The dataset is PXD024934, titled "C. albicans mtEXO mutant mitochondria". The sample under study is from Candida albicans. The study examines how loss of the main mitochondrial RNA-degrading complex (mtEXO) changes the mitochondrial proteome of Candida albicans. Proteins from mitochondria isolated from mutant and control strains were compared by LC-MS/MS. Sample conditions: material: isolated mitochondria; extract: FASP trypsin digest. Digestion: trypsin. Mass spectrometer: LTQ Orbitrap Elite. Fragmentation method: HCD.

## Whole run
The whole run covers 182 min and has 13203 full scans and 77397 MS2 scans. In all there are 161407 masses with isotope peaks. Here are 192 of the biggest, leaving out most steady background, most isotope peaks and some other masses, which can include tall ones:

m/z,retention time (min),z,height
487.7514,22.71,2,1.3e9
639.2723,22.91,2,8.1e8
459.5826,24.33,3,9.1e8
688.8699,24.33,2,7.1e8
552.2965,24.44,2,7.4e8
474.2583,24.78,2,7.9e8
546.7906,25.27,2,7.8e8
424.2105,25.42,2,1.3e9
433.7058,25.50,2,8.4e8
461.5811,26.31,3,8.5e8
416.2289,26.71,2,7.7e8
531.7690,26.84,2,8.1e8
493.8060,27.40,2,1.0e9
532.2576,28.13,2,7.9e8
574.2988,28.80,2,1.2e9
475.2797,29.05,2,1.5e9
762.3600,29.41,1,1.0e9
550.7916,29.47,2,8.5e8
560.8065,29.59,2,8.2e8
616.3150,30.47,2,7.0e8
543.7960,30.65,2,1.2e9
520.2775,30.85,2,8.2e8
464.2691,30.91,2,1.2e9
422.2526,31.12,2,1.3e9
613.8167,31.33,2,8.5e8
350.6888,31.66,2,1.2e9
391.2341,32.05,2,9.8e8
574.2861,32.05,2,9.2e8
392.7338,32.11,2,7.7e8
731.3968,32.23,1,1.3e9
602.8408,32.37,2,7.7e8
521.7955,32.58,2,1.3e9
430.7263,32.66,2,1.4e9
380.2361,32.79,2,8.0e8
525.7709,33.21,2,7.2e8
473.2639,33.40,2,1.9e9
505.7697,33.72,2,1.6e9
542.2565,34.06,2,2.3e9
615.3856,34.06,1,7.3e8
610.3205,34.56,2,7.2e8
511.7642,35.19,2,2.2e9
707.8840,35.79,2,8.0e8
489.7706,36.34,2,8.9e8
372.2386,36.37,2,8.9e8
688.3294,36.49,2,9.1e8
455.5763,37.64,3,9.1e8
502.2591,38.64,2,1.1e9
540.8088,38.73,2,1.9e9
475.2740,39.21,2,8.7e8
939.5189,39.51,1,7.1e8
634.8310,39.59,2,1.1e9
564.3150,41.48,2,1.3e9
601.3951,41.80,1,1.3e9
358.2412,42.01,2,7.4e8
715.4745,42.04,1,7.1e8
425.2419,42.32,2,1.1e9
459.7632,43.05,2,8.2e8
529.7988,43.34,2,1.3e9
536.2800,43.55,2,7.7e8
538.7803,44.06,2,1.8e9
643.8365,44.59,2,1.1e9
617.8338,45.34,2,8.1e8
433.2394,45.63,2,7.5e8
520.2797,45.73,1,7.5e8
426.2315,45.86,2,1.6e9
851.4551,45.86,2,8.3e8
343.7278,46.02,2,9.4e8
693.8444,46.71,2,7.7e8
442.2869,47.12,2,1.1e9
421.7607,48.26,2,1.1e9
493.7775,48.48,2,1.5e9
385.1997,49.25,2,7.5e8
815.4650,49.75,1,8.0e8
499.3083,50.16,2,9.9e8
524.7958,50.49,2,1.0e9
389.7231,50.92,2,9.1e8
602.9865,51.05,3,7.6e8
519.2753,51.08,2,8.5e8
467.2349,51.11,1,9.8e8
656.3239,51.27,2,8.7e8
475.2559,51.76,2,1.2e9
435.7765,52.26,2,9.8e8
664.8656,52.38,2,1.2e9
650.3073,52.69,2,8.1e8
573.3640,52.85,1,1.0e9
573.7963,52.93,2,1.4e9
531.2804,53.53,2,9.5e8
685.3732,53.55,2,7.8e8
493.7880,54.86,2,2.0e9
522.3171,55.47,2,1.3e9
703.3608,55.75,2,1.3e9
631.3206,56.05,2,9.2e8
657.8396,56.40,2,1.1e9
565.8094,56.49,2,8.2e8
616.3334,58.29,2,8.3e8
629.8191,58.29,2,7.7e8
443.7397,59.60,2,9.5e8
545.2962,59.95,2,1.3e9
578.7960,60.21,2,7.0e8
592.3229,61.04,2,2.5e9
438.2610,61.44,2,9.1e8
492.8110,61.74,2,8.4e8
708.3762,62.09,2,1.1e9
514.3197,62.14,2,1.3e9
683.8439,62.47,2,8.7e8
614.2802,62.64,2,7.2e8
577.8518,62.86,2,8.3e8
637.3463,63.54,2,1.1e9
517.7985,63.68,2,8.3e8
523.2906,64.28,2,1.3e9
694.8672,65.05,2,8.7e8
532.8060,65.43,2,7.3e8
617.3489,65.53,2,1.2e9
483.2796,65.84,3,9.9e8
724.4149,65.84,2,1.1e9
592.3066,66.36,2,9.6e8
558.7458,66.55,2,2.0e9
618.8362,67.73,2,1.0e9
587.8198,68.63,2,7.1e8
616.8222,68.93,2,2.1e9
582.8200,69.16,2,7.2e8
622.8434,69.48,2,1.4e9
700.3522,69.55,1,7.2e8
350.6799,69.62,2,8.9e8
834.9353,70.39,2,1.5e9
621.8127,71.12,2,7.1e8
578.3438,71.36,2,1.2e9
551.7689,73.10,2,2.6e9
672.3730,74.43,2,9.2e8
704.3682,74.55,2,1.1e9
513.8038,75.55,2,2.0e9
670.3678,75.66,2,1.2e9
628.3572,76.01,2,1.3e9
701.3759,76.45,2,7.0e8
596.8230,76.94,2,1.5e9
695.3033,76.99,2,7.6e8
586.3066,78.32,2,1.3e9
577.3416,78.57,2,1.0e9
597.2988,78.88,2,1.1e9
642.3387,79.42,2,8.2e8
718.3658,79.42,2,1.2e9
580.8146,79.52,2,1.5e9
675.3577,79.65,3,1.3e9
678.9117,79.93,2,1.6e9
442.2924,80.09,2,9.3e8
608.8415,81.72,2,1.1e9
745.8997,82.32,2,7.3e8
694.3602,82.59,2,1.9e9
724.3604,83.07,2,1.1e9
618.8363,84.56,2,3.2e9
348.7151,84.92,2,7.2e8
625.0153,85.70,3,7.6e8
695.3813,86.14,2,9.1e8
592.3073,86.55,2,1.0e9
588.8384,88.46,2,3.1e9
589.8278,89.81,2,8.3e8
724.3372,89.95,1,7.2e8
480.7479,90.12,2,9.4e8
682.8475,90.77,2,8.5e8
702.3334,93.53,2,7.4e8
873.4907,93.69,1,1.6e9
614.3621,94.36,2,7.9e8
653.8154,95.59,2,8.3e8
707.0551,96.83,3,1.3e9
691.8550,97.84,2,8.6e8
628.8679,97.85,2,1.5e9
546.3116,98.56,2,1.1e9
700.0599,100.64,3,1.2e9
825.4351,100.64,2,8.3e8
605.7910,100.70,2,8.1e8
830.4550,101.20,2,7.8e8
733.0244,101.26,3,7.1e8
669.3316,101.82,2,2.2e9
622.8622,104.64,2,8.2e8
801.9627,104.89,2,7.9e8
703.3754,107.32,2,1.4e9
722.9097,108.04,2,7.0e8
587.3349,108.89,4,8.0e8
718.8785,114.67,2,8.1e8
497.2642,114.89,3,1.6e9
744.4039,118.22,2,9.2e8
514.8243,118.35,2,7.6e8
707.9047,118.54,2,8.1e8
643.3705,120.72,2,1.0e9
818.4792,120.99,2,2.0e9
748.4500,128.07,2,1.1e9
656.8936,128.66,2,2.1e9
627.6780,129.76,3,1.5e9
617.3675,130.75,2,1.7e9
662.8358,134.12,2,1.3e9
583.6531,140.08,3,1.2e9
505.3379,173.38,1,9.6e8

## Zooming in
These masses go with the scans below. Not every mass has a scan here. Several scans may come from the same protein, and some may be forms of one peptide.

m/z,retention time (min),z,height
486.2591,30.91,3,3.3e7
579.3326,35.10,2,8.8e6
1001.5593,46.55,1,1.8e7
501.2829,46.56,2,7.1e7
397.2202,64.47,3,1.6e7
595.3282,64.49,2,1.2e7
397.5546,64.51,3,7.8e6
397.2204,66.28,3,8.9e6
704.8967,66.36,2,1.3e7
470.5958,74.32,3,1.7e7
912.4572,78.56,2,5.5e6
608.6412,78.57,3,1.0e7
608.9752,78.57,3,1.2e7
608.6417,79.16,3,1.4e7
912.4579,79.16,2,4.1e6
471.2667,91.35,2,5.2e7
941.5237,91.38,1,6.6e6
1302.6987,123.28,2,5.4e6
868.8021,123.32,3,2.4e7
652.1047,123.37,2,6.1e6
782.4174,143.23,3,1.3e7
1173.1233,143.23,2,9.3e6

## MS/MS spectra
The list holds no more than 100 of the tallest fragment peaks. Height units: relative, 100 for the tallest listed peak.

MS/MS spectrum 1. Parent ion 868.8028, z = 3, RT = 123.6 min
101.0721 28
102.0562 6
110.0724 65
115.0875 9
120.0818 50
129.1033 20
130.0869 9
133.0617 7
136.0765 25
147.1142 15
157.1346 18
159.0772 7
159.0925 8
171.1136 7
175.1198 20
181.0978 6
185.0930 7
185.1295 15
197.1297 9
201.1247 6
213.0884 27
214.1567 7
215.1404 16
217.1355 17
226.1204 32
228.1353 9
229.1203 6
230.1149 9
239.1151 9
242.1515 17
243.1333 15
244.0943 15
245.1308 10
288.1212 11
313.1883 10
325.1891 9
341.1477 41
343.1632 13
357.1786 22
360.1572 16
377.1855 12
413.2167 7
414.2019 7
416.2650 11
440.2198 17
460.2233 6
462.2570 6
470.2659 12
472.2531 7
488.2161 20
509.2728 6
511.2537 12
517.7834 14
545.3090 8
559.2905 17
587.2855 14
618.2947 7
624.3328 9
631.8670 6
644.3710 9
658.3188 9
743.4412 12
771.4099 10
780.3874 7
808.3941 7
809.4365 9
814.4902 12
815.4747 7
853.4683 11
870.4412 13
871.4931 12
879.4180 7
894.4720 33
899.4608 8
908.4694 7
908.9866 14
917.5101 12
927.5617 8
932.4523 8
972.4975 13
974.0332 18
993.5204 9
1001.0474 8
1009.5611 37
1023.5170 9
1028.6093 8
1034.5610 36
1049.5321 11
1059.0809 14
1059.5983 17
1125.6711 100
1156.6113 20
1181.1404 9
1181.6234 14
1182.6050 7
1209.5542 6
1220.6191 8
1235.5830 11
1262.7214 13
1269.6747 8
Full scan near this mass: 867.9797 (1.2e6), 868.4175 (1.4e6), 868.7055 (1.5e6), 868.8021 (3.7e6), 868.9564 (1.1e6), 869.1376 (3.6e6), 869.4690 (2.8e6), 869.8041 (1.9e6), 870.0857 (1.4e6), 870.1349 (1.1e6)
Ranked matches:
  FPDQVAIQLNDTHPTLAVVELQR 0.99
From: Alpha-1,4 glucan phosphorylase (GPH1, A0A1D8PQQ3)
Fragment matches:
y_1 175.1198
y_3 416.2650
y_4 545.3090
y_5 644.3710
y_6 743.4412
y_7 814.4902
y_8 927.5617
y_9 1028.6093
y_10 1125.6711
y_11 1262.7214
y_11²⁺ 631.8670
y_15²⁺ 853.4683
y_16²⁺ 917.5101
y_17²⁺ 974.0332
y_18²⁺ 1009.5611
y_19²⁺ 1059.0809
b_2 245.1308
b_3 360.1572
b_4 488.2161
b_5 587.2855
b_6 658.3188
b_7 771.4099
b_8 899.4608
y_16-NH3²⁺ 908.9866
y_18-NH3²⁺ 1001.0474
b_14-NH3²⁺ 780.3874
b_18-NH3²⁺ 972.4975
a_2 217.1355
a_4 460.2233
a_5 559.2905
int(AIQ) 313.1883
int(PDQ) 341.1477
int(DQV) 343.1632
int(DQVA) 414.2019
int(VELQ) 470.2659
int(PDQVA) 511.2537
Q immonium 101.0721
E immonium 102.0562
H immonium 110.0724
F immonium 120.0818

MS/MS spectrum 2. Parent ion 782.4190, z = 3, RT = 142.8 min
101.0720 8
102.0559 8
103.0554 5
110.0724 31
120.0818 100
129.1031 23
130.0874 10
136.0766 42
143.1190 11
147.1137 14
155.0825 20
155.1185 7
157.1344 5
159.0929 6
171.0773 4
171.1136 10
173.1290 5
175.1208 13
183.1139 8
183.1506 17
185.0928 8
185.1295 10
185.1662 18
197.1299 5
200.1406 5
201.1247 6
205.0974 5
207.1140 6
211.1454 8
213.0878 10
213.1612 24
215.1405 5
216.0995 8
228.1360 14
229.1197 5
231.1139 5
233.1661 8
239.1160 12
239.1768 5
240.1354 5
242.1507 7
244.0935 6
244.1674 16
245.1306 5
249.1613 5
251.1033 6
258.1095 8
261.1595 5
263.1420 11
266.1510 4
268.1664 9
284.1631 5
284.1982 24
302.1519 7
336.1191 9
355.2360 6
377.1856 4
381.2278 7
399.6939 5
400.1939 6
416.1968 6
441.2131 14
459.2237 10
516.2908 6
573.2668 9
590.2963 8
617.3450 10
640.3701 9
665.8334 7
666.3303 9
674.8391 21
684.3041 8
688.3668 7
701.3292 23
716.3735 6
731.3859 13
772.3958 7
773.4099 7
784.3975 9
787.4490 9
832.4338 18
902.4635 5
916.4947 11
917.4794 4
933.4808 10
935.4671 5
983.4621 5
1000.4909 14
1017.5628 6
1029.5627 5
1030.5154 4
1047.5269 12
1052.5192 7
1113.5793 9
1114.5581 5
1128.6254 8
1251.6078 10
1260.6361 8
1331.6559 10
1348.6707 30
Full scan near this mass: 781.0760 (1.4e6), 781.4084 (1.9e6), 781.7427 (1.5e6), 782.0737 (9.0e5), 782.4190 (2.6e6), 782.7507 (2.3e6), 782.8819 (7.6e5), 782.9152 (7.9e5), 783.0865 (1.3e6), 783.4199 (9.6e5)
Ranked matches:
  VLAVAADFPIPGFNTTNTNNLR 0.99
From: Alpha-1,4 glucan phosphorylase (GPH1, A0A1D8PQQ3)
Fragment matches:
y_1 175.1208
y_4 516.2908
y_5 617.3450
y_6 731.3859
y_7 832.4338
y_8 933.4808
y_9 1047.5269
y_11 1251.6078
y_12 1348.6707
y_12²⁺ 674.8391
b_2 213.1612
b_3 284.1982
b_7 640.3701
b_8 787.4490
y_12-NH3 1331.6559
y_12-H2O²⁺ 665.8334
y_12-NH3²⁺ 666.3303
a_2 185.1662
int(AVA) 242.1507
int(AAD) 258.1095
int(IPG) 268.1664
int(PGF) 302.1519
int(LAVA) 355.2360
int(PGFN) 416.1968
F immonium 120.0818

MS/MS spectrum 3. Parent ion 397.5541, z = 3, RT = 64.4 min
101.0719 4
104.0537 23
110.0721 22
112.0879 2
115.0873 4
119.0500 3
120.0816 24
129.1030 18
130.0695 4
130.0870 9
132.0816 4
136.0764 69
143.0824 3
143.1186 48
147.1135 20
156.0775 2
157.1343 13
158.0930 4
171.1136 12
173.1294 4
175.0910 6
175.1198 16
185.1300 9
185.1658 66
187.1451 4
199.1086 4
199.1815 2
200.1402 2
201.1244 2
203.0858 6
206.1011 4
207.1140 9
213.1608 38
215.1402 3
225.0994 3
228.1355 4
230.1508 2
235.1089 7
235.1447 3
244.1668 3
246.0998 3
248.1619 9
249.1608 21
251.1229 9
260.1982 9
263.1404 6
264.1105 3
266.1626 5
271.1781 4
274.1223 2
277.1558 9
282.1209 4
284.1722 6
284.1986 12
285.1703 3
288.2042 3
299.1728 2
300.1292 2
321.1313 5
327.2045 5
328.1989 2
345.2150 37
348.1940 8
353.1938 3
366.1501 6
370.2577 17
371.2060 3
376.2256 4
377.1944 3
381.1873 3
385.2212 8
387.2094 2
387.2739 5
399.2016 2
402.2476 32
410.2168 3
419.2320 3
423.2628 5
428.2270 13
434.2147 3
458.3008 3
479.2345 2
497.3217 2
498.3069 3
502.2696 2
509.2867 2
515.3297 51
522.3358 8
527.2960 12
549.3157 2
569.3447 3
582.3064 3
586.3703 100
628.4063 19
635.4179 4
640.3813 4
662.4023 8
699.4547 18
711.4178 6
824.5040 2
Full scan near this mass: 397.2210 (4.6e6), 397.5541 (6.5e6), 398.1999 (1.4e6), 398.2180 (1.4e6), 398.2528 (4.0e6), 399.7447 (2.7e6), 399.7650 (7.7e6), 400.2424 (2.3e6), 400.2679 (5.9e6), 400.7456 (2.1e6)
Ranked matches:
  MAYLAIVGSHK as its M+1 isotope 0.99
From: Alpha-1,4 glucan phosphorylase (GPH1, A0A1D8PQQ3)
Fragment matches:
y_1 147.1135
y_2 284.1722
y_3 371.2060
y_4 428.2270
y_5 527.2960
y_6 640.3813
y_7 711.4178
y_8 824.5040
b_2 203.0858
b_3 366.1501
b_4 479.2345
y_1-H2O 129.1030
y_1-NH3 130.0870
y_2-H2O 266.1626
y_3-H2O 353.1938
y_4-H2O 410.2168
y_4-NH3²⁺ 206.1011
y_5-H2O 509.2867
a_2 175.0910
int(GSH-H2O) 264.1105
int(GSH) 282.1209
int(AIV) 284.1986
int(AYL) 348.1940
int(VGSH) 381.1873
int(AYLA) 419.2320
M immonium 104.0537
H immonium 110.0721
Y immonium 136.0764

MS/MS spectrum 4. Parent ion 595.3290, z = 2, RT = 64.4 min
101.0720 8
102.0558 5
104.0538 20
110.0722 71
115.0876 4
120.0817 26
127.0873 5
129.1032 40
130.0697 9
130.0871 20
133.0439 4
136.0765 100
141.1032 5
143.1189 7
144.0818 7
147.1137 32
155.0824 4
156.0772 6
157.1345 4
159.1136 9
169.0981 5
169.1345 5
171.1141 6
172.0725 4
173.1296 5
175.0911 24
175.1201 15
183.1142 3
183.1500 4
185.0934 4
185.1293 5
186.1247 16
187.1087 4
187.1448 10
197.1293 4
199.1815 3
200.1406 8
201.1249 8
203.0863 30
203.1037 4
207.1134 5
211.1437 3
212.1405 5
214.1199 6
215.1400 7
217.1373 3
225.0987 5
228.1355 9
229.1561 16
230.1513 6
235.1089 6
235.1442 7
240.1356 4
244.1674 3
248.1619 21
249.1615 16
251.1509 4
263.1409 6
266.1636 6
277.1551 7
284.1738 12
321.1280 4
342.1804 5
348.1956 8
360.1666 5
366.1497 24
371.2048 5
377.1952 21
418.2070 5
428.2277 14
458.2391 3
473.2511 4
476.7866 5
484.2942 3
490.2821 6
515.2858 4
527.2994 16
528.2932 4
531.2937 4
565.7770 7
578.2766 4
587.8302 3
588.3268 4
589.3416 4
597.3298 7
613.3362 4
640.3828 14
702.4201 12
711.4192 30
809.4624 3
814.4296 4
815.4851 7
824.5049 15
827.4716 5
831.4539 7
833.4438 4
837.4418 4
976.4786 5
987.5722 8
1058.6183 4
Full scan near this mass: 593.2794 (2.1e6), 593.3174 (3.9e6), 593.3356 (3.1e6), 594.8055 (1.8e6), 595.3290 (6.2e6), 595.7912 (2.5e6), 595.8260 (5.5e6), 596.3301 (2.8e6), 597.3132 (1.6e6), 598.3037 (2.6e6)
Ranked matches:
  MAYLAIVGSHK 0.99
From: Alpha-1,4 glucan phosphorylase (GPH1, A0A1D8PQQ3)
Fragment matches:
y_1 147.1137
y_2 284.1738
y_3 371.2048
y_4 428.2277
y_5 527.2994
y_6 640.3828
y_7 711.4192
y_8 824.5049
y_9 987.5722
b_2 203.0863
b_3 366.1497
y_1-H2O 129.1032
y_1-NH3 130.0871
y_2-H2O 266.1636
a_2 175.0911
int(LA-CO) 157.1345
int(LA) 185.1293
int(AY-CO) 207.1134
int(SH) 225.0987
int(AY) 235.1089
int(YL-CO) 249.1615
int(YL) 277.1551
int(AYL) 348.1956
M immonium 104.0538
H immonium 110.0722
Y immonium 136.0765

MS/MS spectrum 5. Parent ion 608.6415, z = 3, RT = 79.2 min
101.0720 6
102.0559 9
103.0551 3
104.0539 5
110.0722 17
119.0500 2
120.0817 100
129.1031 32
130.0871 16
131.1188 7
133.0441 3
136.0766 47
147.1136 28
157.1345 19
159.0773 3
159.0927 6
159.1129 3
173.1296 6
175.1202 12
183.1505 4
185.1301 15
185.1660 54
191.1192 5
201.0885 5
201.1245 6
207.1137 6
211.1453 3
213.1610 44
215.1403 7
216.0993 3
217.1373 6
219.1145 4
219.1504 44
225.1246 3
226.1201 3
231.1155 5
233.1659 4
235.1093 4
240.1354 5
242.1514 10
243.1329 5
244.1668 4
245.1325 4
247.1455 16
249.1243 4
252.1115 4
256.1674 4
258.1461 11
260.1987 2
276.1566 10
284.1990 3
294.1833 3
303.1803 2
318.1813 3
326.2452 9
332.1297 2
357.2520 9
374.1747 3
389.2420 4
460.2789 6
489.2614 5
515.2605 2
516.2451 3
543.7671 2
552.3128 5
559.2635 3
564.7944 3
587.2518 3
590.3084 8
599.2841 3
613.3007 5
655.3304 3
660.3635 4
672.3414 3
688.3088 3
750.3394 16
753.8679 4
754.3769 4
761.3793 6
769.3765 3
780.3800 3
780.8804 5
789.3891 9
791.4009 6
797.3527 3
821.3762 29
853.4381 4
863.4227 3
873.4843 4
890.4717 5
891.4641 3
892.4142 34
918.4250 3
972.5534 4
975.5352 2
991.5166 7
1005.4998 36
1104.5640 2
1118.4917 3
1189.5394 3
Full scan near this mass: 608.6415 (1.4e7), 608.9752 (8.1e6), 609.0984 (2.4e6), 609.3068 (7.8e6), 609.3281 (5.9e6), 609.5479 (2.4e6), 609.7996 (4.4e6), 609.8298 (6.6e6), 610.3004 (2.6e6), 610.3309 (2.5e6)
Ranked matches:
  VFAYTNHTVMAEALEK 0.99
From: Alpha-1,4 glucan phosphorylase (GPH1, A0A1D8PQQ3)
Fragment matches:
y_1 147.1136
y_2 276.1566
y_3 389.2420
y_4 460.2789
y_6 660.3635
y_7 791.4009
y_8 890.4717
y_9 991.5166
y_10²⁺ 564.7944
y_12²⁺ 672.3414
y_13²⁺ 753.8679
y_14²⁺ 789.3891
b_2 247.1455
b_3 318.1813
y_1-H2O 129.1031
y_1-NH3 130.0871
y_2-H2O 258.1461
y_11-NH3²⁺ 613.3007
y_14-H2O²⁺ 780.3800
y_14-NH3²⁺ 780.8804
a_2 219.1504
int(MAE) 332.1297
E immonium 102.0559
M immonium 104.0539
H immonium 110.0722
F immonium 120.0817
Y immonium 136.0766

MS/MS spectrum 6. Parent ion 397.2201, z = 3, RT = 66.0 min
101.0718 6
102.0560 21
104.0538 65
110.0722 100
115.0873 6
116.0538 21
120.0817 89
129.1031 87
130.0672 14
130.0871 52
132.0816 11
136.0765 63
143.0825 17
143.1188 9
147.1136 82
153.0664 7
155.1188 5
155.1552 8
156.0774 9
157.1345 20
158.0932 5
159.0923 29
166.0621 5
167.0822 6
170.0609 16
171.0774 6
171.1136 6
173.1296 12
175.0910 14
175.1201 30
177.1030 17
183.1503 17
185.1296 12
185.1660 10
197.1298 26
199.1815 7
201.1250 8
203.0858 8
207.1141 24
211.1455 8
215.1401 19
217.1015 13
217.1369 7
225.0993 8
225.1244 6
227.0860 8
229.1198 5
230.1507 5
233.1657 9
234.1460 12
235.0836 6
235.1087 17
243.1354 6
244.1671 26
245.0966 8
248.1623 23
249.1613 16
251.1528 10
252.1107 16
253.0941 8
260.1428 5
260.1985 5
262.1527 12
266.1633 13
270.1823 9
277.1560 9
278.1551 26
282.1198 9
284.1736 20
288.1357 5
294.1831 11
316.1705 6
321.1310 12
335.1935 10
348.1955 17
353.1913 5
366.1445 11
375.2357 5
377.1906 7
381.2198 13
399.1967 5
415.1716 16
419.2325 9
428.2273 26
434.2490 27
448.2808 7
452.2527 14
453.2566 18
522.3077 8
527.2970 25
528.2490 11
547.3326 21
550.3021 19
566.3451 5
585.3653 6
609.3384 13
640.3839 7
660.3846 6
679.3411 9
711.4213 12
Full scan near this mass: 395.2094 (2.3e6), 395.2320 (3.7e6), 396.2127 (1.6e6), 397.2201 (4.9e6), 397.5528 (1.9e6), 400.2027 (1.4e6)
Same neutral mass as scan 4, at another charge, but 2 min later. The peaks in common include scan 4's b_2, y_1, y_2, y_4, y_5, y_6 and y_7.
Ranked matches:
  MAYLAIVGSHK 0.99
From: Alpha-1,4 glucan phosphorylase (GPH1, A0A1D8PQQ3)
Fragment matches:
y_1 147.1136
y_2 284.1736
y_4 428.2273
y_5 527.2970
y_6 640.3839
y_7 711.4213
b_2 203.0858
y_1-H2O 129.1031
y_1-NH3 130.0871
y_2-H2O 266.1633
y_3-H2O 353.1913
y_3-H2O²⁺ 177.1030
a_2 175.0910
int(IVG) 270.1823
int(GSH) 282.1198
int(AYL) 348.1955
int(AYLA) 419.2325
M immonium 104.0538
H immonium 110.0722
Y immonium 136.0765

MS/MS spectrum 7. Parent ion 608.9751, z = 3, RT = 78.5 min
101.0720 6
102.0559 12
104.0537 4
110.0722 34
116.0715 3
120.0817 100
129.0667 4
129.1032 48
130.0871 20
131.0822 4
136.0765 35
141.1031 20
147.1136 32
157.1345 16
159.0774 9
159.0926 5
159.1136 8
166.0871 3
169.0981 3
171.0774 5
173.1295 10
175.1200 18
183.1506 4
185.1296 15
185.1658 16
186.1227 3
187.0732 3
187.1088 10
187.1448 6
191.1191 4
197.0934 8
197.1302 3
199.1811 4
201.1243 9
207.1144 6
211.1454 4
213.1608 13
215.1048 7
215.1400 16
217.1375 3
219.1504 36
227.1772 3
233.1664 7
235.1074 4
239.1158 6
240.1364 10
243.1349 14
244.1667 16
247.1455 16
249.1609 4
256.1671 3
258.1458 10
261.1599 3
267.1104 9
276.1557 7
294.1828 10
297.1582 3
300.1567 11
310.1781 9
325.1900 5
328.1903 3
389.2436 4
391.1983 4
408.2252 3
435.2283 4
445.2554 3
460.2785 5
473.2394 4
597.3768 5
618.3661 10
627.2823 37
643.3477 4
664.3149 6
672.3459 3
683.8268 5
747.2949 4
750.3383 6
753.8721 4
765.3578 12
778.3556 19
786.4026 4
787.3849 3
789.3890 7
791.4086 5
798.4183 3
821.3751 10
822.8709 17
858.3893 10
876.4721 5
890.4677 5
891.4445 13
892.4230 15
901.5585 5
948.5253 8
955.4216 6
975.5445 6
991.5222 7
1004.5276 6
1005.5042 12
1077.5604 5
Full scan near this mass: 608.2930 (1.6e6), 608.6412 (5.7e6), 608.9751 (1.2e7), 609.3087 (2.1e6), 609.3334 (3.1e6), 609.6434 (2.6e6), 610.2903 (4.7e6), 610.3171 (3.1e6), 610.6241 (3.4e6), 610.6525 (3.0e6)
Ranked matches:
  VFAYTNHTVMAEALEK as its M+1 isotope 0.99
From: Alpha-1,4 glucan phosphorylase (GPH1, A0A1D8PQQ3)
Fragment matches:
y_1 147.1136
y_2 276.1557
y_3 389.2436
y_4 460.2785
y_7 791.4086
y_8 890.4677
y_9 991.5222
y_12²⁺ 672.3459
y_13²⁺ 753.8721
y_14²⁺ 789.3890
b_2 247.1455
y_1-H2O 129.1032
y_1-NH3 130.0871
y_2-H2O 258.1458
y_3-H2O²⁺ 186.1227
a_2 219.1504
E immonium 102.0559
M immonium 104.0537
H immonium 110.0722
F immonium 120.0817
Y immonium 136.0765

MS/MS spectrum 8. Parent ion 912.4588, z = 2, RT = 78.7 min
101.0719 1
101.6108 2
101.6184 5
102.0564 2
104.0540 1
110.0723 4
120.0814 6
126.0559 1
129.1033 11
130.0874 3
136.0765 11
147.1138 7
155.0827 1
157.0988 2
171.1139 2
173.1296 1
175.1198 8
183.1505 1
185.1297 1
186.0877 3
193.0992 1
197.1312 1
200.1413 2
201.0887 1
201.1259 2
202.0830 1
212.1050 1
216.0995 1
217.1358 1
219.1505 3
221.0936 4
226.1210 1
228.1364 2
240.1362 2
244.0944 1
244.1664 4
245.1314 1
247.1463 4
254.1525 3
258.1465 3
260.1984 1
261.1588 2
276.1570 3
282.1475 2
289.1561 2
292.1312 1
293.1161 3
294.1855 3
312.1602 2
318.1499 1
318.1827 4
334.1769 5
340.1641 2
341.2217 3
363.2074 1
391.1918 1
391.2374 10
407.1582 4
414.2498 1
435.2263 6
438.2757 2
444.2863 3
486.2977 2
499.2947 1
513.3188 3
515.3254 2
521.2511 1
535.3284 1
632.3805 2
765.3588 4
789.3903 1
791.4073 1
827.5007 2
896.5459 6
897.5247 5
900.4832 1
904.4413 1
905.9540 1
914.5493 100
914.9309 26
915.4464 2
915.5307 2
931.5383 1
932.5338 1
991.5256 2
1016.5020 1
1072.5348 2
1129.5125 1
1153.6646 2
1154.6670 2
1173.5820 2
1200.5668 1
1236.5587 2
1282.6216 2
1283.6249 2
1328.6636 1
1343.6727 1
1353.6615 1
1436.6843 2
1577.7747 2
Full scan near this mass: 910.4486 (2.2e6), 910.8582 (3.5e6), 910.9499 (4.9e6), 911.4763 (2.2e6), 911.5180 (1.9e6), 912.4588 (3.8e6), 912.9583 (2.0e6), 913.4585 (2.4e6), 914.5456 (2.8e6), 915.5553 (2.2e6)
The same neutral mass as scan 5, at another charge. The peaks in common include scan 5's b_2, b_3, y_1, y_2, y_7, y_9 and y_14²⁺.
Ranked matches:
  VFAYTNHTVMAEALEK 0.90
From: Alpha-1,4 glucan phosphorylase (GPH1, A0A1D8PQQ3)
Fragment matches:
y_1 147.1138
y_2 276.1570
y_7 791.4073
y_9 991.5256
y_12 1343.6727
y_14 1577.7747
y_14²⁺ 789.3903
b_2 247.1463
b_3 318.1827
y_1-H2O 129.1033
y_1-NH3 130.0874
y_2-H2O 258.1465
a_2 219.1505
E immonium 102.0564
M immonium 104.0540
H immonium 110.0723
F immonium 120.0814
Y immonium 136.0765

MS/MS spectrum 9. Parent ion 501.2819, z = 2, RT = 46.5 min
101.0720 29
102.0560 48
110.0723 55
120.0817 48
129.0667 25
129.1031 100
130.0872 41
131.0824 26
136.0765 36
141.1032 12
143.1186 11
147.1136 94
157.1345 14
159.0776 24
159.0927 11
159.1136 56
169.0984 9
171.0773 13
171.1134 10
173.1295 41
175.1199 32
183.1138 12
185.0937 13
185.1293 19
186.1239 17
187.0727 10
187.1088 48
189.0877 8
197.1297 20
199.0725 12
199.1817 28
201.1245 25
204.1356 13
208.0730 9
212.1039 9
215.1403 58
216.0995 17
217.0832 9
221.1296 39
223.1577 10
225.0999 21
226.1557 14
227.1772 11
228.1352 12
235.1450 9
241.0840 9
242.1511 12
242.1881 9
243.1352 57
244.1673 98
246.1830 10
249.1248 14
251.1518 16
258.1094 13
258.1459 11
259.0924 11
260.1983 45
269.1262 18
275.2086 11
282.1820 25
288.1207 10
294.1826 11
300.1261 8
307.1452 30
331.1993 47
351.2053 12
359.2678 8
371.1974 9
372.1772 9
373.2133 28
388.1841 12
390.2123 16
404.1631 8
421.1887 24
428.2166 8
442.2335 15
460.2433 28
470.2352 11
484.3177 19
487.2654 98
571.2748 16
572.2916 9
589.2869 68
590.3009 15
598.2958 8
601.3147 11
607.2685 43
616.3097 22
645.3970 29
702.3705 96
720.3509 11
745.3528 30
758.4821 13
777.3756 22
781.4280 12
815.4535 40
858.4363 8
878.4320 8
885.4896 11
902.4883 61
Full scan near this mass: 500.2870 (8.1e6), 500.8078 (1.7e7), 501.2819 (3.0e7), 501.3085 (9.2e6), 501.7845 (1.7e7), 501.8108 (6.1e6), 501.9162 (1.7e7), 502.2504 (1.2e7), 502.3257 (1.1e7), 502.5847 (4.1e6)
Ranked matches:
  VSIIEESPK 0.99
From: Alpha-1,4 glucan phosphorylase (GPH1, A0A1D8PQQ3)
Fragment matches:
y_1 147.1136
y_2 244.1673
y_3 331.1993
y_4 460.2433
y_5 589.2869
y_6 702.3705
y_7 815.4535
y_8 902.4883
b_2 187.1088
y_1-H2O 129.1031
y_1-NH3 130.0872
y_2-H2O 226.1557
y_4-H2O 442.2335
y_5-H2O 571.2748
b_2-H2O 169.0984
b_3-H2O 282.1820
a_2 159.1136
int(IEE) 372.1772
E immonium 102.0560

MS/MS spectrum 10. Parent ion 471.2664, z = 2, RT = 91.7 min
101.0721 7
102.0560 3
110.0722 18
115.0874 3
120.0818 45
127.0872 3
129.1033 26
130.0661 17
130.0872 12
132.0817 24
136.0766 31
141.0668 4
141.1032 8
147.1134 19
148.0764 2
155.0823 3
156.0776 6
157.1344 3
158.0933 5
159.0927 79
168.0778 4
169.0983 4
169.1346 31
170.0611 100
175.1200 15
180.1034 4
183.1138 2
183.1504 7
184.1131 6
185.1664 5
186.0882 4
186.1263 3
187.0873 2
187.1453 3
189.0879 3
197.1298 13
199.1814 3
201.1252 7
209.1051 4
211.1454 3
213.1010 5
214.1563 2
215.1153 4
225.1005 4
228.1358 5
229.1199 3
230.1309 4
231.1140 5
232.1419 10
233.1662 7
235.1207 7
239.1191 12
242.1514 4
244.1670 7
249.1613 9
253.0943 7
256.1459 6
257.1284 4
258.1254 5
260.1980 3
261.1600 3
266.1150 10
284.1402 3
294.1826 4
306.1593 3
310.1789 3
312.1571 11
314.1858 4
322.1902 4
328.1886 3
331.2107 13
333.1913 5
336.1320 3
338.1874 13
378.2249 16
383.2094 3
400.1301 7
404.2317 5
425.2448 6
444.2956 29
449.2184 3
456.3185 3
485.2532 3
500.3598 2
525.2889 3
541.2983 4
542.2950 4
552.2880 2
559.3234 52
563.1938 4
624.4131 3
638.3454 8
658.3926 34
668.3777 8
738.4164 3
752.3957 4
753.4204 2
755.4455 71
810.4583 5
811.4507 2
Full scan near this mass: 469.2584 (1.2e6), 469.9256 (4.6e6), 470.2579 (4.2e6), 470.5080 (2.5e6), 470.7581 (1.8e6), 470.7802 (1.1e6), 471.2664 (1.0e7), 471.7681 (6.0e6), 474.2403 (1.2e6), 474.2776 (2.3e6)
Ranked matches:
  WPVDLVGR 0.99
From: Alpha-1,4 glucan phosphorylase (GPH1, A0A1D8PQQ3)
Fragment matches:
y_1 175.1200
y_2 232.1419
y_3 331.2107
y_4 444.2956
y_5 559.3234
y_6 658.3926
y_7 755.4455
y_7²⁺ 378.2249
b_2 284.1402
b_3 383.2094
y_1-NH3 158.0933
y_2-NH3 215.1153
y_3-NH3 314.1858
y_5-NH3 542.2950
y_7-NH3 738.4164
a_2 256.1459
int(PVD) 312.1571
int(VDL) 328.1886
int(PVDL) 425.2448
W immonium 159.0927

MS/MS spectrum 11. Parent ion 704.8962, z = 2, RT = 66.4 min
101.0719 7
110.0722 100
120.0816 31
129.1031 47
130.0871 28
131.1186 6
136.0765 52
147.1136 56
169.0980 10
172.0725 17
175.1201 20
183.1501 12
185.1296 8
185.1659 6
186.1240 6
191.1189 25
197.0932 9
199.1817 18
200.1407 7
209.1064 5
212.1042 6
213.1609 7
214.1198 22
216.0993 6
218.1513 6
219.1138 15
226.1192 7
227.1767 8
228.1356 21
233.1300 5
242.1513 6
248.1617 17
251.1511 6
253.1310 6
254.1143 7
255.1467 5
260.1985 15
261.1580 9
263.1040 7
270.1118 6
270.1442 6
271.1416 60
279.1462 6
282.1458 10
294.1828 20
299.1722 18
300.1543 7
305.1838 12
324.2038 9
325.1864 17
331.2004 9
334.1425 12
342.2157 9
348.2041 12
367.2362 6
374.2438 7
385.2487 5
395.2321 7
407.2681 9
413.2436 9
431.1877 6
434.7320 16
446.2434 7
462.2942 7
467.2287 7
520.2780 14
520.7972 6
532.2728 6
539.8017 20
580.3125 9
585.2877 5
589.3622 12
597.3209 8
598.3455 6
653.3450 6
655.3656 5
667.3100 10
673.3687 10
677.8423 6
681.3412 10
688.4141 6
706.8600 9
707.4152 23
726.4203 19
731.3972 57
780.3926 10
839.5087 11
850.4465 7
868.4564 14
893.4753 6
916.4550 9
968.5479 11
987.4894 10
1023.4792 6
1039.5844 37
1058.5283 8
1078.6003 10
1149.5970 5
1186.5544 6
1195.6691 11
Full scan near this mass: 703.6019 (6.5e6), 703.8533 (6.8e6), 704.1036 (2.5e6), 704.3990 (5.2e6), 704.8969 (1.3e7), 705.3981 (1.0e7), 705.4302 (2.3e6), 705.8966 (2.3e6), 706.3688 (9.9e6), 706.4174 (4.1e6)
Ranked matches:
  VNGVAELHSELIK 0.99
From: Alpha-1,4 glucan phosphorylase (GPH1, A0A1D8PQQ3)
Fragment matches:
y_1 147.1136
y_2 260.1985
y_5 589.3622
y_6 726.4203
y_7 839.5087
y_8 968.5479
y_9 1039.5844
y_11 1195.6691
y_11²⁺ 598.3455
y_12²⁺ 655.3656
b_2 214.1198
b_3 271.1416
b_11 1149.5970
y_1-H2O 129.1031
y_1-NH3 130.0871
b_2-NH3 197.0932
b_3-H2O 253.1310
b_3-NH3 254.1143
a_2 186.1240
int(GVA) 228.1356
int(VAEL) 413.2436
int(ELHS) 467.2287
H immonium 110.0722
Probably co-isolated: YPNQQEHLAHNIAVHAAGADAAIQDR (4+), giving y_1 175.1201, y_6 673.3687, y_9 916.4550, y_10 987.4894, y_11 1058.5283

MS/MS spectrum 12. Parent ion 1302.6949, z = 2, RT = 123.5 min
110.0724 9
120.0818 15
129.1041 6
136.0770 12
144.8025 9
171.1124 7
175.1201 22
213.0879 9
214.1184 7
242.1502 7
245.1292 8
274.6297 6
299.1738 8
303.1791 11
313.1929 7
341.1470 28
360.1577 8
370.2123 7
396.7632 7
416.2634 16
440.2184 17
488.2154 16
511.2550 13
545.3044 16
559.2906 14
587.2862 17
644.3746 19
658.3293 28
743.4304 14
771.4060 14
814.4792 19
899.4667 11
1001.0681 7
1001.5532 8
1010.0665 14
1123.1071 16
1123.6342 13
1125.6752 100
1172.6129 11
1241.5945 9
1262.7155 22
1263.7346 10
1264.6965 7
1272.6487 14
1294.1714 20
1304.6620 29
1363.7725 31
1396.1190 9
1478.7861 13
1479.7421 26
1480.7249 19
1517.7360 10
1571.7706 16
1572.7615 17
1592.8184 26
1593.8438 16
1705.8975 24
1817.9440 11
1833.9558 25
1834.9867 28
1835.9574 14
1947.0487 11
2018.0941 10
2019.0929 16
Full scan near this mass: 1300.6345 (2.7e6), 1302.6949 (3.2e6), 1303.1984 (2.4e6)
The same neutral mass as scan 1, at another charge and at about the same time. Recurring here: scan 1's y_1, y_3, y_4, y_5, y_6, y_7, y_10 and y_11.
Ranked matches:
  FPDQVAIQLNDTHPTLAVVELQR 0.99
From: Alpha-1,4 glucan phosphorylase (GPH1, A0A1D8PQQ3)
Fragment matches:
y_1 175.1201
y_2 303.1791
y_3 416.2634
y_4 545.3044
y_5 644.3746
y_6 743.4304
y_7 814.4792
y_10 1125.6752
y_11 1262.7155
y_12 1363.7725
y_13 1478.7861
y_14 1592.8184
y_15 1705.8975
y_16 1833.9558
y_17 1947.0487
y_18 2018.0941
y_20²⁺ 1123.1071
b_2 245.1292
b_3 360.1577
b_4 488.2154
b_5 587.2862
b_6 658.3293
b_7 771.4060
b_8 899.4667
b_11 1241.5945
b_13 1479.7421
a_5 559.2906
precursor-NH3²⁺ 1294.1714
int(VA) 171.1124
int(PD) 213.0879
int(IQ) 242.1502
int(QVA) 299.1738
int(PDQ) 341.1470
int(PDQV) 440.2184
int(PDQVA) 511.2550
H immonium 110.0724
F immonium 120.0818
y_18 iso1 2019.0929

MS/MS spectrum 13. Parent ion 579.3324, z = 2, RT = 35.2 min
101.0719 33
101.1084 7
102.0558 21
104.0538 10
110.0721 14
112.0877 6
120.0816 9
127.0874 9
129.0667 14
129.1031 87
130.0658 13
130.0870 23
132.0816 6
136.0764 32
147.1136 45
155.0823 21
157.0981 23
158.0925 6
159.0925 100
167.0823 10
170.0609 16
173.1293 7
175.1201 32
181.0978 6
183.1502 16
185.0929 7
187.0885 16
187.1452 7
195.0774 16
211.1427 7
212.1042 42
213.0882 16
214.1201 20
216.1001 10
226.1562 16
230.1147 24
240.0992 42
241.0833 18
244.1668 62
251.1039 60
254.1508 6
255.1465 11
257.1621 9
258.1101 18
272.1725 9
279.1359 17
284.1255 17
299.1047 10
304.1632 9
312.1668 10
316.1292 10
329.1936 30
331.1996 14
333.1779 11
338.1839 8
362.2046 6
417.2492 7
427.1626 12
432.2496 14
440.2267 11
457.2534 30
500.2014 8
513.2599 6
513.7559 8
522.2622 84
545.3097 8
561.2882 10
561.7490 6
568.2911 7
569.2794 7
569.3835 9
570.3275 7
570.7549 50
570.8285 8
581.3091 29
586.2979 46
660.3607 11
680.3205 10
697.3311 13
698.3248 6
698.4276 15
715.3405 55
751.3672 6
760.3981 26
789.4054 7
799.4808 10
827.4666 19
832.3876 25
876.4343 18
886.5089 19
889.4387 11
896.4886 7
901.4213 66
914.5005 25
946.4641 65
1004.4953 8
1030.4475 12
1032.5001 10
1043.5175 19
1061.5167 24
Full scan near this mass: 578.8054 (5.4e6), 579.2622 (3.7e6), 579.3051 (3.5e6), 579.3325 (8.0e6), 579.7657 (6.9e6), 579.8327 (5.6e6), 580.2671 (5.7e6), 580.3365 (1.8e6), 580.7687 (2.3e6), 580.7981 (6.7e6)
Compared with scan 9, this peptide measures about 156.10 Da heavier. The peaks in common include that scan's y_1, y_2 and y_3.
Ranked matches:
  RVSIIEESPK 0.90
From: Alpha-1,4 glucan phosphorylase (GPH1, A0A1D8PQQ3)
Fragment matches:
y_1 147.1136
y_2 244.1668
y_3 331.1996
b_5 569.3835
b_6 698.4276
b_7 827.4666
b_8 914.5005
y_1-H2O 129.1031
y_1-NH3 130.0870
y_2-H2O 226.1562
b_8-H2O 896.4886
a_8 886.5089
precursor-H2O²⁺ 570.3275
K immonium 101.1084
E immonium 102.0558
R-NH3 immonium 112.0877
precursor-H2O²⁺ iso1 570.8285
Probably co-isolated: LPGESQQIER (2+), giving y_1 175.1201, y_2 304.1632, y_3 417.2492, y_4 545.3097, y_6 760.3981, y_7 889.4387, y_8 946.4641, y_9 1043.5175

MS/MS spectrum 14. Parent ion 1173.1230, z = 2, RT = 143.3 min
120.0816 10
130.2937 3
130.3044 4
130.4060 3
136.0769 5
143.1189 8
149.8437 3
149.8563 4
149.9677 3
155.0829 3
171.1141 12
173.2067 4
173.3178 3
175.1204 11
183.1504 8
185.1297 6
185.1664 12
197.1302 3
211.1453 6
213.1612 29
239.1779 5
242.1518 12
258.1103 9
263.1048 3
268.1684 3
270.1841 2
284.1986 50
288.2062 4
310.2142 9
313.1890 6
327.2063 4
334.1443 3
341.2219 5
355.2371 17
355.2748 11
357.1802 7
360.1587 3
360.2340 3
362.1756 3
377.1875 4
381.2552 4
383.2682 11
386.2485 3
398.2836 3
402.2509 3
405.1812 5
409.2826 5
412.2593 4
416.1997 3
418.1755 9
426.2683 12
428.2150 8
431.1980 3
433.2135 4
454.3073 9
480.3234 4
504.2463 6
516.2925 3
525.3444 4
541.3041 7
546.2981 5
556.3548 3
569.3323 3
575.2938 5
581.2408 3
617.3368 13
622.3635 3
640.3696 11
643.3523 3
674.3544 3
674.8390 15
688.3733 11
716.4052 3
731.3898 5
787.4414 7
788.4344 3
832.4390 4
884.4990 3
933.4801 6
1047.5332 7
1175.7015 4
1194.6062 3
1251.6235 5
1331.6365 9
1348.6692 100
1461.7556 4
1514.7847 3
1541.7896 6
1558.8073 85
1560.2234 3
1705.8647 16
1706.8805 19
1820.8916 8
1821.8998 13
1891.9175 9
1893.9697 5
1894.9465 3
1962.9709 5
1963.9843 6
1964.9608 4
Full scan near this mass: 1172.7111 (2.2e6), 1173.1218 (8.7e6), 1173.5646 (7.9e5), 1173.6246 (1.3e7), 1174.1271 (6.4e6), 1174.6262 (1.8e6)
The same neutral mass as scan 2, at another charge and at about the same time. Shared peaks include that scan's y_5, y_6, y_7, y_8, y_9, y_11, y_12 and y_12²⁺.
Ranked matches:
  VLAVAADFPIPGFNTTNTNNLR 0.99
From: Alpha-1,4 glucan phosphorylase (GPH1, A0A1D8PQQ3)
Fragment matches:
y_1 175.1204
y_2 288.2062
y_3 402.2509
y_4 516.2925
y_5 617.3368
y_6 731.3898
y_7 832.4390
y_8 933.4801
y_9 1047.5332
y_10 1194.6062
y_11 1251.6235
y_12 1348.6692
y_12²⁺ 674.8390
y_13 1461.7556
y_14 1558.8073
y_15 1705.8647
y_16 1820.8916
y_17 1891.9175
y_18 1962.9709
b_2 213.1612
b_3 284.1986
b_4 383.2682
b_5 454.3073
b_6 525.3444
b_7 640.3696
b_8 787.4414
b_9 884.4990
y_12-NH3 1331.6365
y_14-NH3 1541.7896
b_7-H2O 622.3635
a_2 185.1664
a_4 355.2748
int(AV-CO) 143.1189
int(PG) 155.0829
int(AV) 171.1141
int(PI-CO) 183.1504
int(LA) 185.1297
int(PI) 211.1453
int(AVA) 242.1518
int(AAD) 258.1103
int(DF) 263.1048
int(IPG) 268.1684
int(AVAA) 313.1890
int(ADF) 334.1443
int(LAVA) 355.2371
int(VAAD) 357.1802
int(DFP) 360.1587
int(AADF) 405.1812
int(ADFP) 431.1980
F immonium 120.0816
y_15 iso1 1706.8805
y_16 iso1 1821.8998
y_18 iso1 1963.9843

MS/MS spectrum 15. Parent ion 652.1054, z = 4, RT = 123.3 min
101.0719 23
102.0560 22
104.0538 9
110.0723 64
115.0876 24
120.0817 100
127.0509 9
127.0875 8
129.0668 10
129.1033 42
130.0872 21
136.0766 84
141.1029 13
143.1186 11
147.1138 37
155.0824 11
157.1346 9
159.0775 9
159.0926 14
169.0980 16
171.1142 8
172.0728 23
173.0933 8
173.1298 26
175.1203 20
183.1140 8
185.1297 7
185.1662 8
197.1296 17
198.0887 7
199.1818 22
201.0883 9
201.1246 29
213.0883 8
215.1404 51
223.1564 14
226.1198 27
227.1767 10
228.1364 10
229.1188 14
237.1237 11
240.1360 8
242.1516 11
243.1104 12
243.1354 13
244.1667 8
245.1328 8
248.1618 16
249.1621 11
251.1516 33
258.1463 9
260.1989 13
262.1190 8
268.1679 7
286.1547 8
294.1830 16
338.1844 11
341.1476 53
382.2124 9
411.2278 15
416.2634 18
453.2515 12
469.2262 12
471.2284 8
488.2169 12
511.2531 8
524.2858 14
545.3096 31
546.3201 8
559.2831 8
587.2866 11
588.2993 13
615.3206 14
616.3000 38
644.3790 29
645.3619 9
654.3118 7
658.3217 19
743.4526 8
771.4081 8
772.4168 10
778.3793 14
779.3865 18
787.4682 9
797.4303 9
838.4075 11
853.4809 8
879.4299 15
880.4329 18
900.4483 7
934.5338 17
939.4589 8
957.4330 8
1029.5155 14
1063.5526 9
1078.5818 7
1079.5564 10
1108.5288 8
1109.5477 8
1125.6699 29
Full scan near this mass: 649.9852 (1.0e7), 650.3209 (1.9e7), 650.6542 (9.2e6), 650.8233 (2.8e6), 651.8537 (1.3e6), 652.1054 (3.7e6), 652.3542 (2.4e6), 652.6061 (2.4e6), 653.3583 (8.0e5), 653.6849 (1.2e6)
Ranked matches:
  FPDQVAIQLNDTHPTLAVVELQR as its M+1 isotope 0.95
From: Alpha-1,4 glucan phosphorylase (GPH1, A0A1D8PQQ3)
Fragment matches:
y_1 175.1203
y_3 416.2634
y_4 545.3096
y_5 644.3790
y_6 743.4526
y_10 1125.6699
y_15²⁺ 853.4809
b_2 245.1328
b_4 488.2169
b_5 587.2866
b_6 658.3217
b_7 771.4081
y_2-NH3 286.1547
int(PDQ) 341.1476
int(PDQVA) 511.2531
Q immonium 101.0719
E immonium 102.0560
H immonium 110.0723
F immonium 120.0817
b_7 iso1 772.4168

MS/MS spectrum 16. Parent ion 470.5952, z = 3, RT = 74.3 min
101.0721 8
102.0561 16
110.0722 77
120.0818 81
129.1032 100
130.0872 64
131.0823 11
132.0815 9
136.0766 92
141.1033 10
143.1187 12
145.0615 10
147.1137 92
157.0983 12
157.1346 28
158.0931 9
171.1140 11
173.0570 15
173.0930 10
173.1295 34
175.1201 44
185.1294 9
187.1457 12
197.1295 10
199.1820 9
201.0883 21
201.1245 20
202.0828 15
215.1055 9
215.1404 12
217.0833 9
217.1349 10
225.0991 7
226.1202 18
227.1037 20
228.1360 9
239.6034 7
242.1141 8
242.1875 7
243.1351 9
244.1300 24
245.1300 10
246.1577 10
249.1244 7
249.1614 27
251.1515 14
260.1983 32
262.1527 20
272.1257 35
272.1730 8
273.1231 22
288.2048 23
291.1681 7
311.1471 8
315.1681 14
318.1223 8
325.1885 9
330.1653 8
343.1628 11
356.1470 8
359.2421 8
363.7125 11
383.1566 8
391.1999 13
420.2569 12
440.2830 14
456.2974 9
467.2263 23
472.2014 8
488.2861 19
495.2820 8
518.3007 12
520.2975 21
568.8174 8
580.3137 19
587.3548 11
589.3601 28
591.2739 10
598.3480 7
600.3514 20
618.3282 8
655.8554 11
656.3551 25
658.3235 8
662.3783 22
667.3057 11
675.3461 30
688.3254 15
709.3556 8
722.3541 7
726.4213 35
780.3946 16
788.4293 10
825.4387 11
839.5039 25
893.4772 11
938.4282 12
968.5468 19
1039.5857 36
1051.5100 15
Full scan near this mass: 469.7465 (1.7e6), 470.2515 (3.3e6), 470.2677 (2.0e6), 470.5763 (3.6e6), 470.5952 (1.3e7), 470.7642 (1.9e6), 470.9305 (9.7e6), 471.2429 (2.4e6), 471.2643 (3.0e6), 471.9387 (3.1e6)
Compared with scan 11, this peptide measures about 0.99 Da heavier. Recurring here: that scan's y_1, y_2, y_5, y_6, y_7, y_8, y_9 and y_11²⁺. Shifted by that mass, divided by the ion's charge: scan 11's b_2 to 215.1055, b_3 to 272.1257, y_12²⁺ to 655.8554.
Ranked matches:
  VN(+0.98)GVAELHSELIK 0.99
From: Alpha-1,4 glucan phosphorylase (GPH1, A0A1D8PQQ3)
Fragment matches:
y_1 147.1137
y_2 260.1983
y_3²⁺ 187.1457
y_5 589.3601
y_6 726.4213
y_6²⁺ 363.7125
y_7 839.5039
y_7²⁺ 420.2569
y_8 968.5468
y_9 1039.5857
y_9²⁺ 520.2975
y_11²⁺ 598.3480
y_12²⁺ 655.8554
b_2 215.1055
b_3 272.1257
y_1-H2O 129.1032
y_1-NH3 130.0872
y_2-H2O 242.1875
a_3 244.1300
int(GVA) 228.1360
int(N(+0.98)GVA) 343.1628
int(ELHS) 467.2263
E immonium 102.0561
H immonium 110.0722

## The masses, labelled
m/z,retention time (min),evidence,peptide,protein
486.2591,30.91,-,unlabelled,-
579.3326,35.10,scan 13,RVSIIEESPK,GPH1
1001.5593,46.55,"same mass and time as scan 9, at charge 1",VSIIEESPK,GPH1
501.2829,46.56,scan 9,VSIIEESPK,GPH1
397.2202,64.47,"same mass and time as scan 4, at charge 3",MAYLAIVGSHK,GPH1
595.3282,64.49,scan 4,MAYLAIVGSHK,GPH1
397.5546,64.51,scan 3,MAYLAIVGSHK as its M+1 isotope,GPH1
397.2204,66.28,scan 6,MAYLAIVGSHK,GPH1
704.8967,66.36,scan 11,VNGVAELHSELIK,GPH1
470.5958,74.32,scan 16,VN(+0.98)GVAELHSELIK,GPH1
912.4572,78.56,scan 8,VFAYTNHTVMAEALEK,GPH1
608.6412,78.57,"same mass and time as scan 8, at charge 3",VFAYTNHTVMAEALEK,GPH1
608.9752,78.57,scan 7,VFAYTNHTVMAEALEK as its M+1 isotope,GPH1
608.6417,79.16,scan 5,VFAYTNHTVMAEALEK,GPH1
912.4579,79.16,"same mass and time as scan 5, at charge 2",VFAYTNHTVMAEALEK,GPH1
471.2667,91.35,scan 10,WPVDLVGR,GPH1
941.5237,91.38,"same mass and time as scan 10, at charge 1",WPVDLVGR,GPH1
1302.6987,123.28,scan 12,FPDQVAIQLNDTHPTLAVVELQR,GPH1
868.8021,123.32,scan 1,FPDQVAIQLNDTHPTLAVVELQR,GPH1
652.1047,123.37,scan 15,FPDQVAIQLNDTHPTLAVVELQR as its M+1 isotope,GPH1
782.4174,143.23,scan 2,VLAVAADFPIPGFNTTNTNNLR,GPH1
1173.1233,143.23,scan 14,VLAVAADFPIPGFNTTNTNNLR,GPH1

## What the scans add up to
- Scans 1, 2, 3, 4, 5, 6, 7, 8, 9, 10, 11, 12, 13, 14, 15 and 16: 8 peptides of Alpha-1,4 glucan phosphorylase (GPH1, A0A1D8PQQ3). These scans cover residues 276-297, 377-399, 419-442, 475-484 and 488-511 of its 900 residues.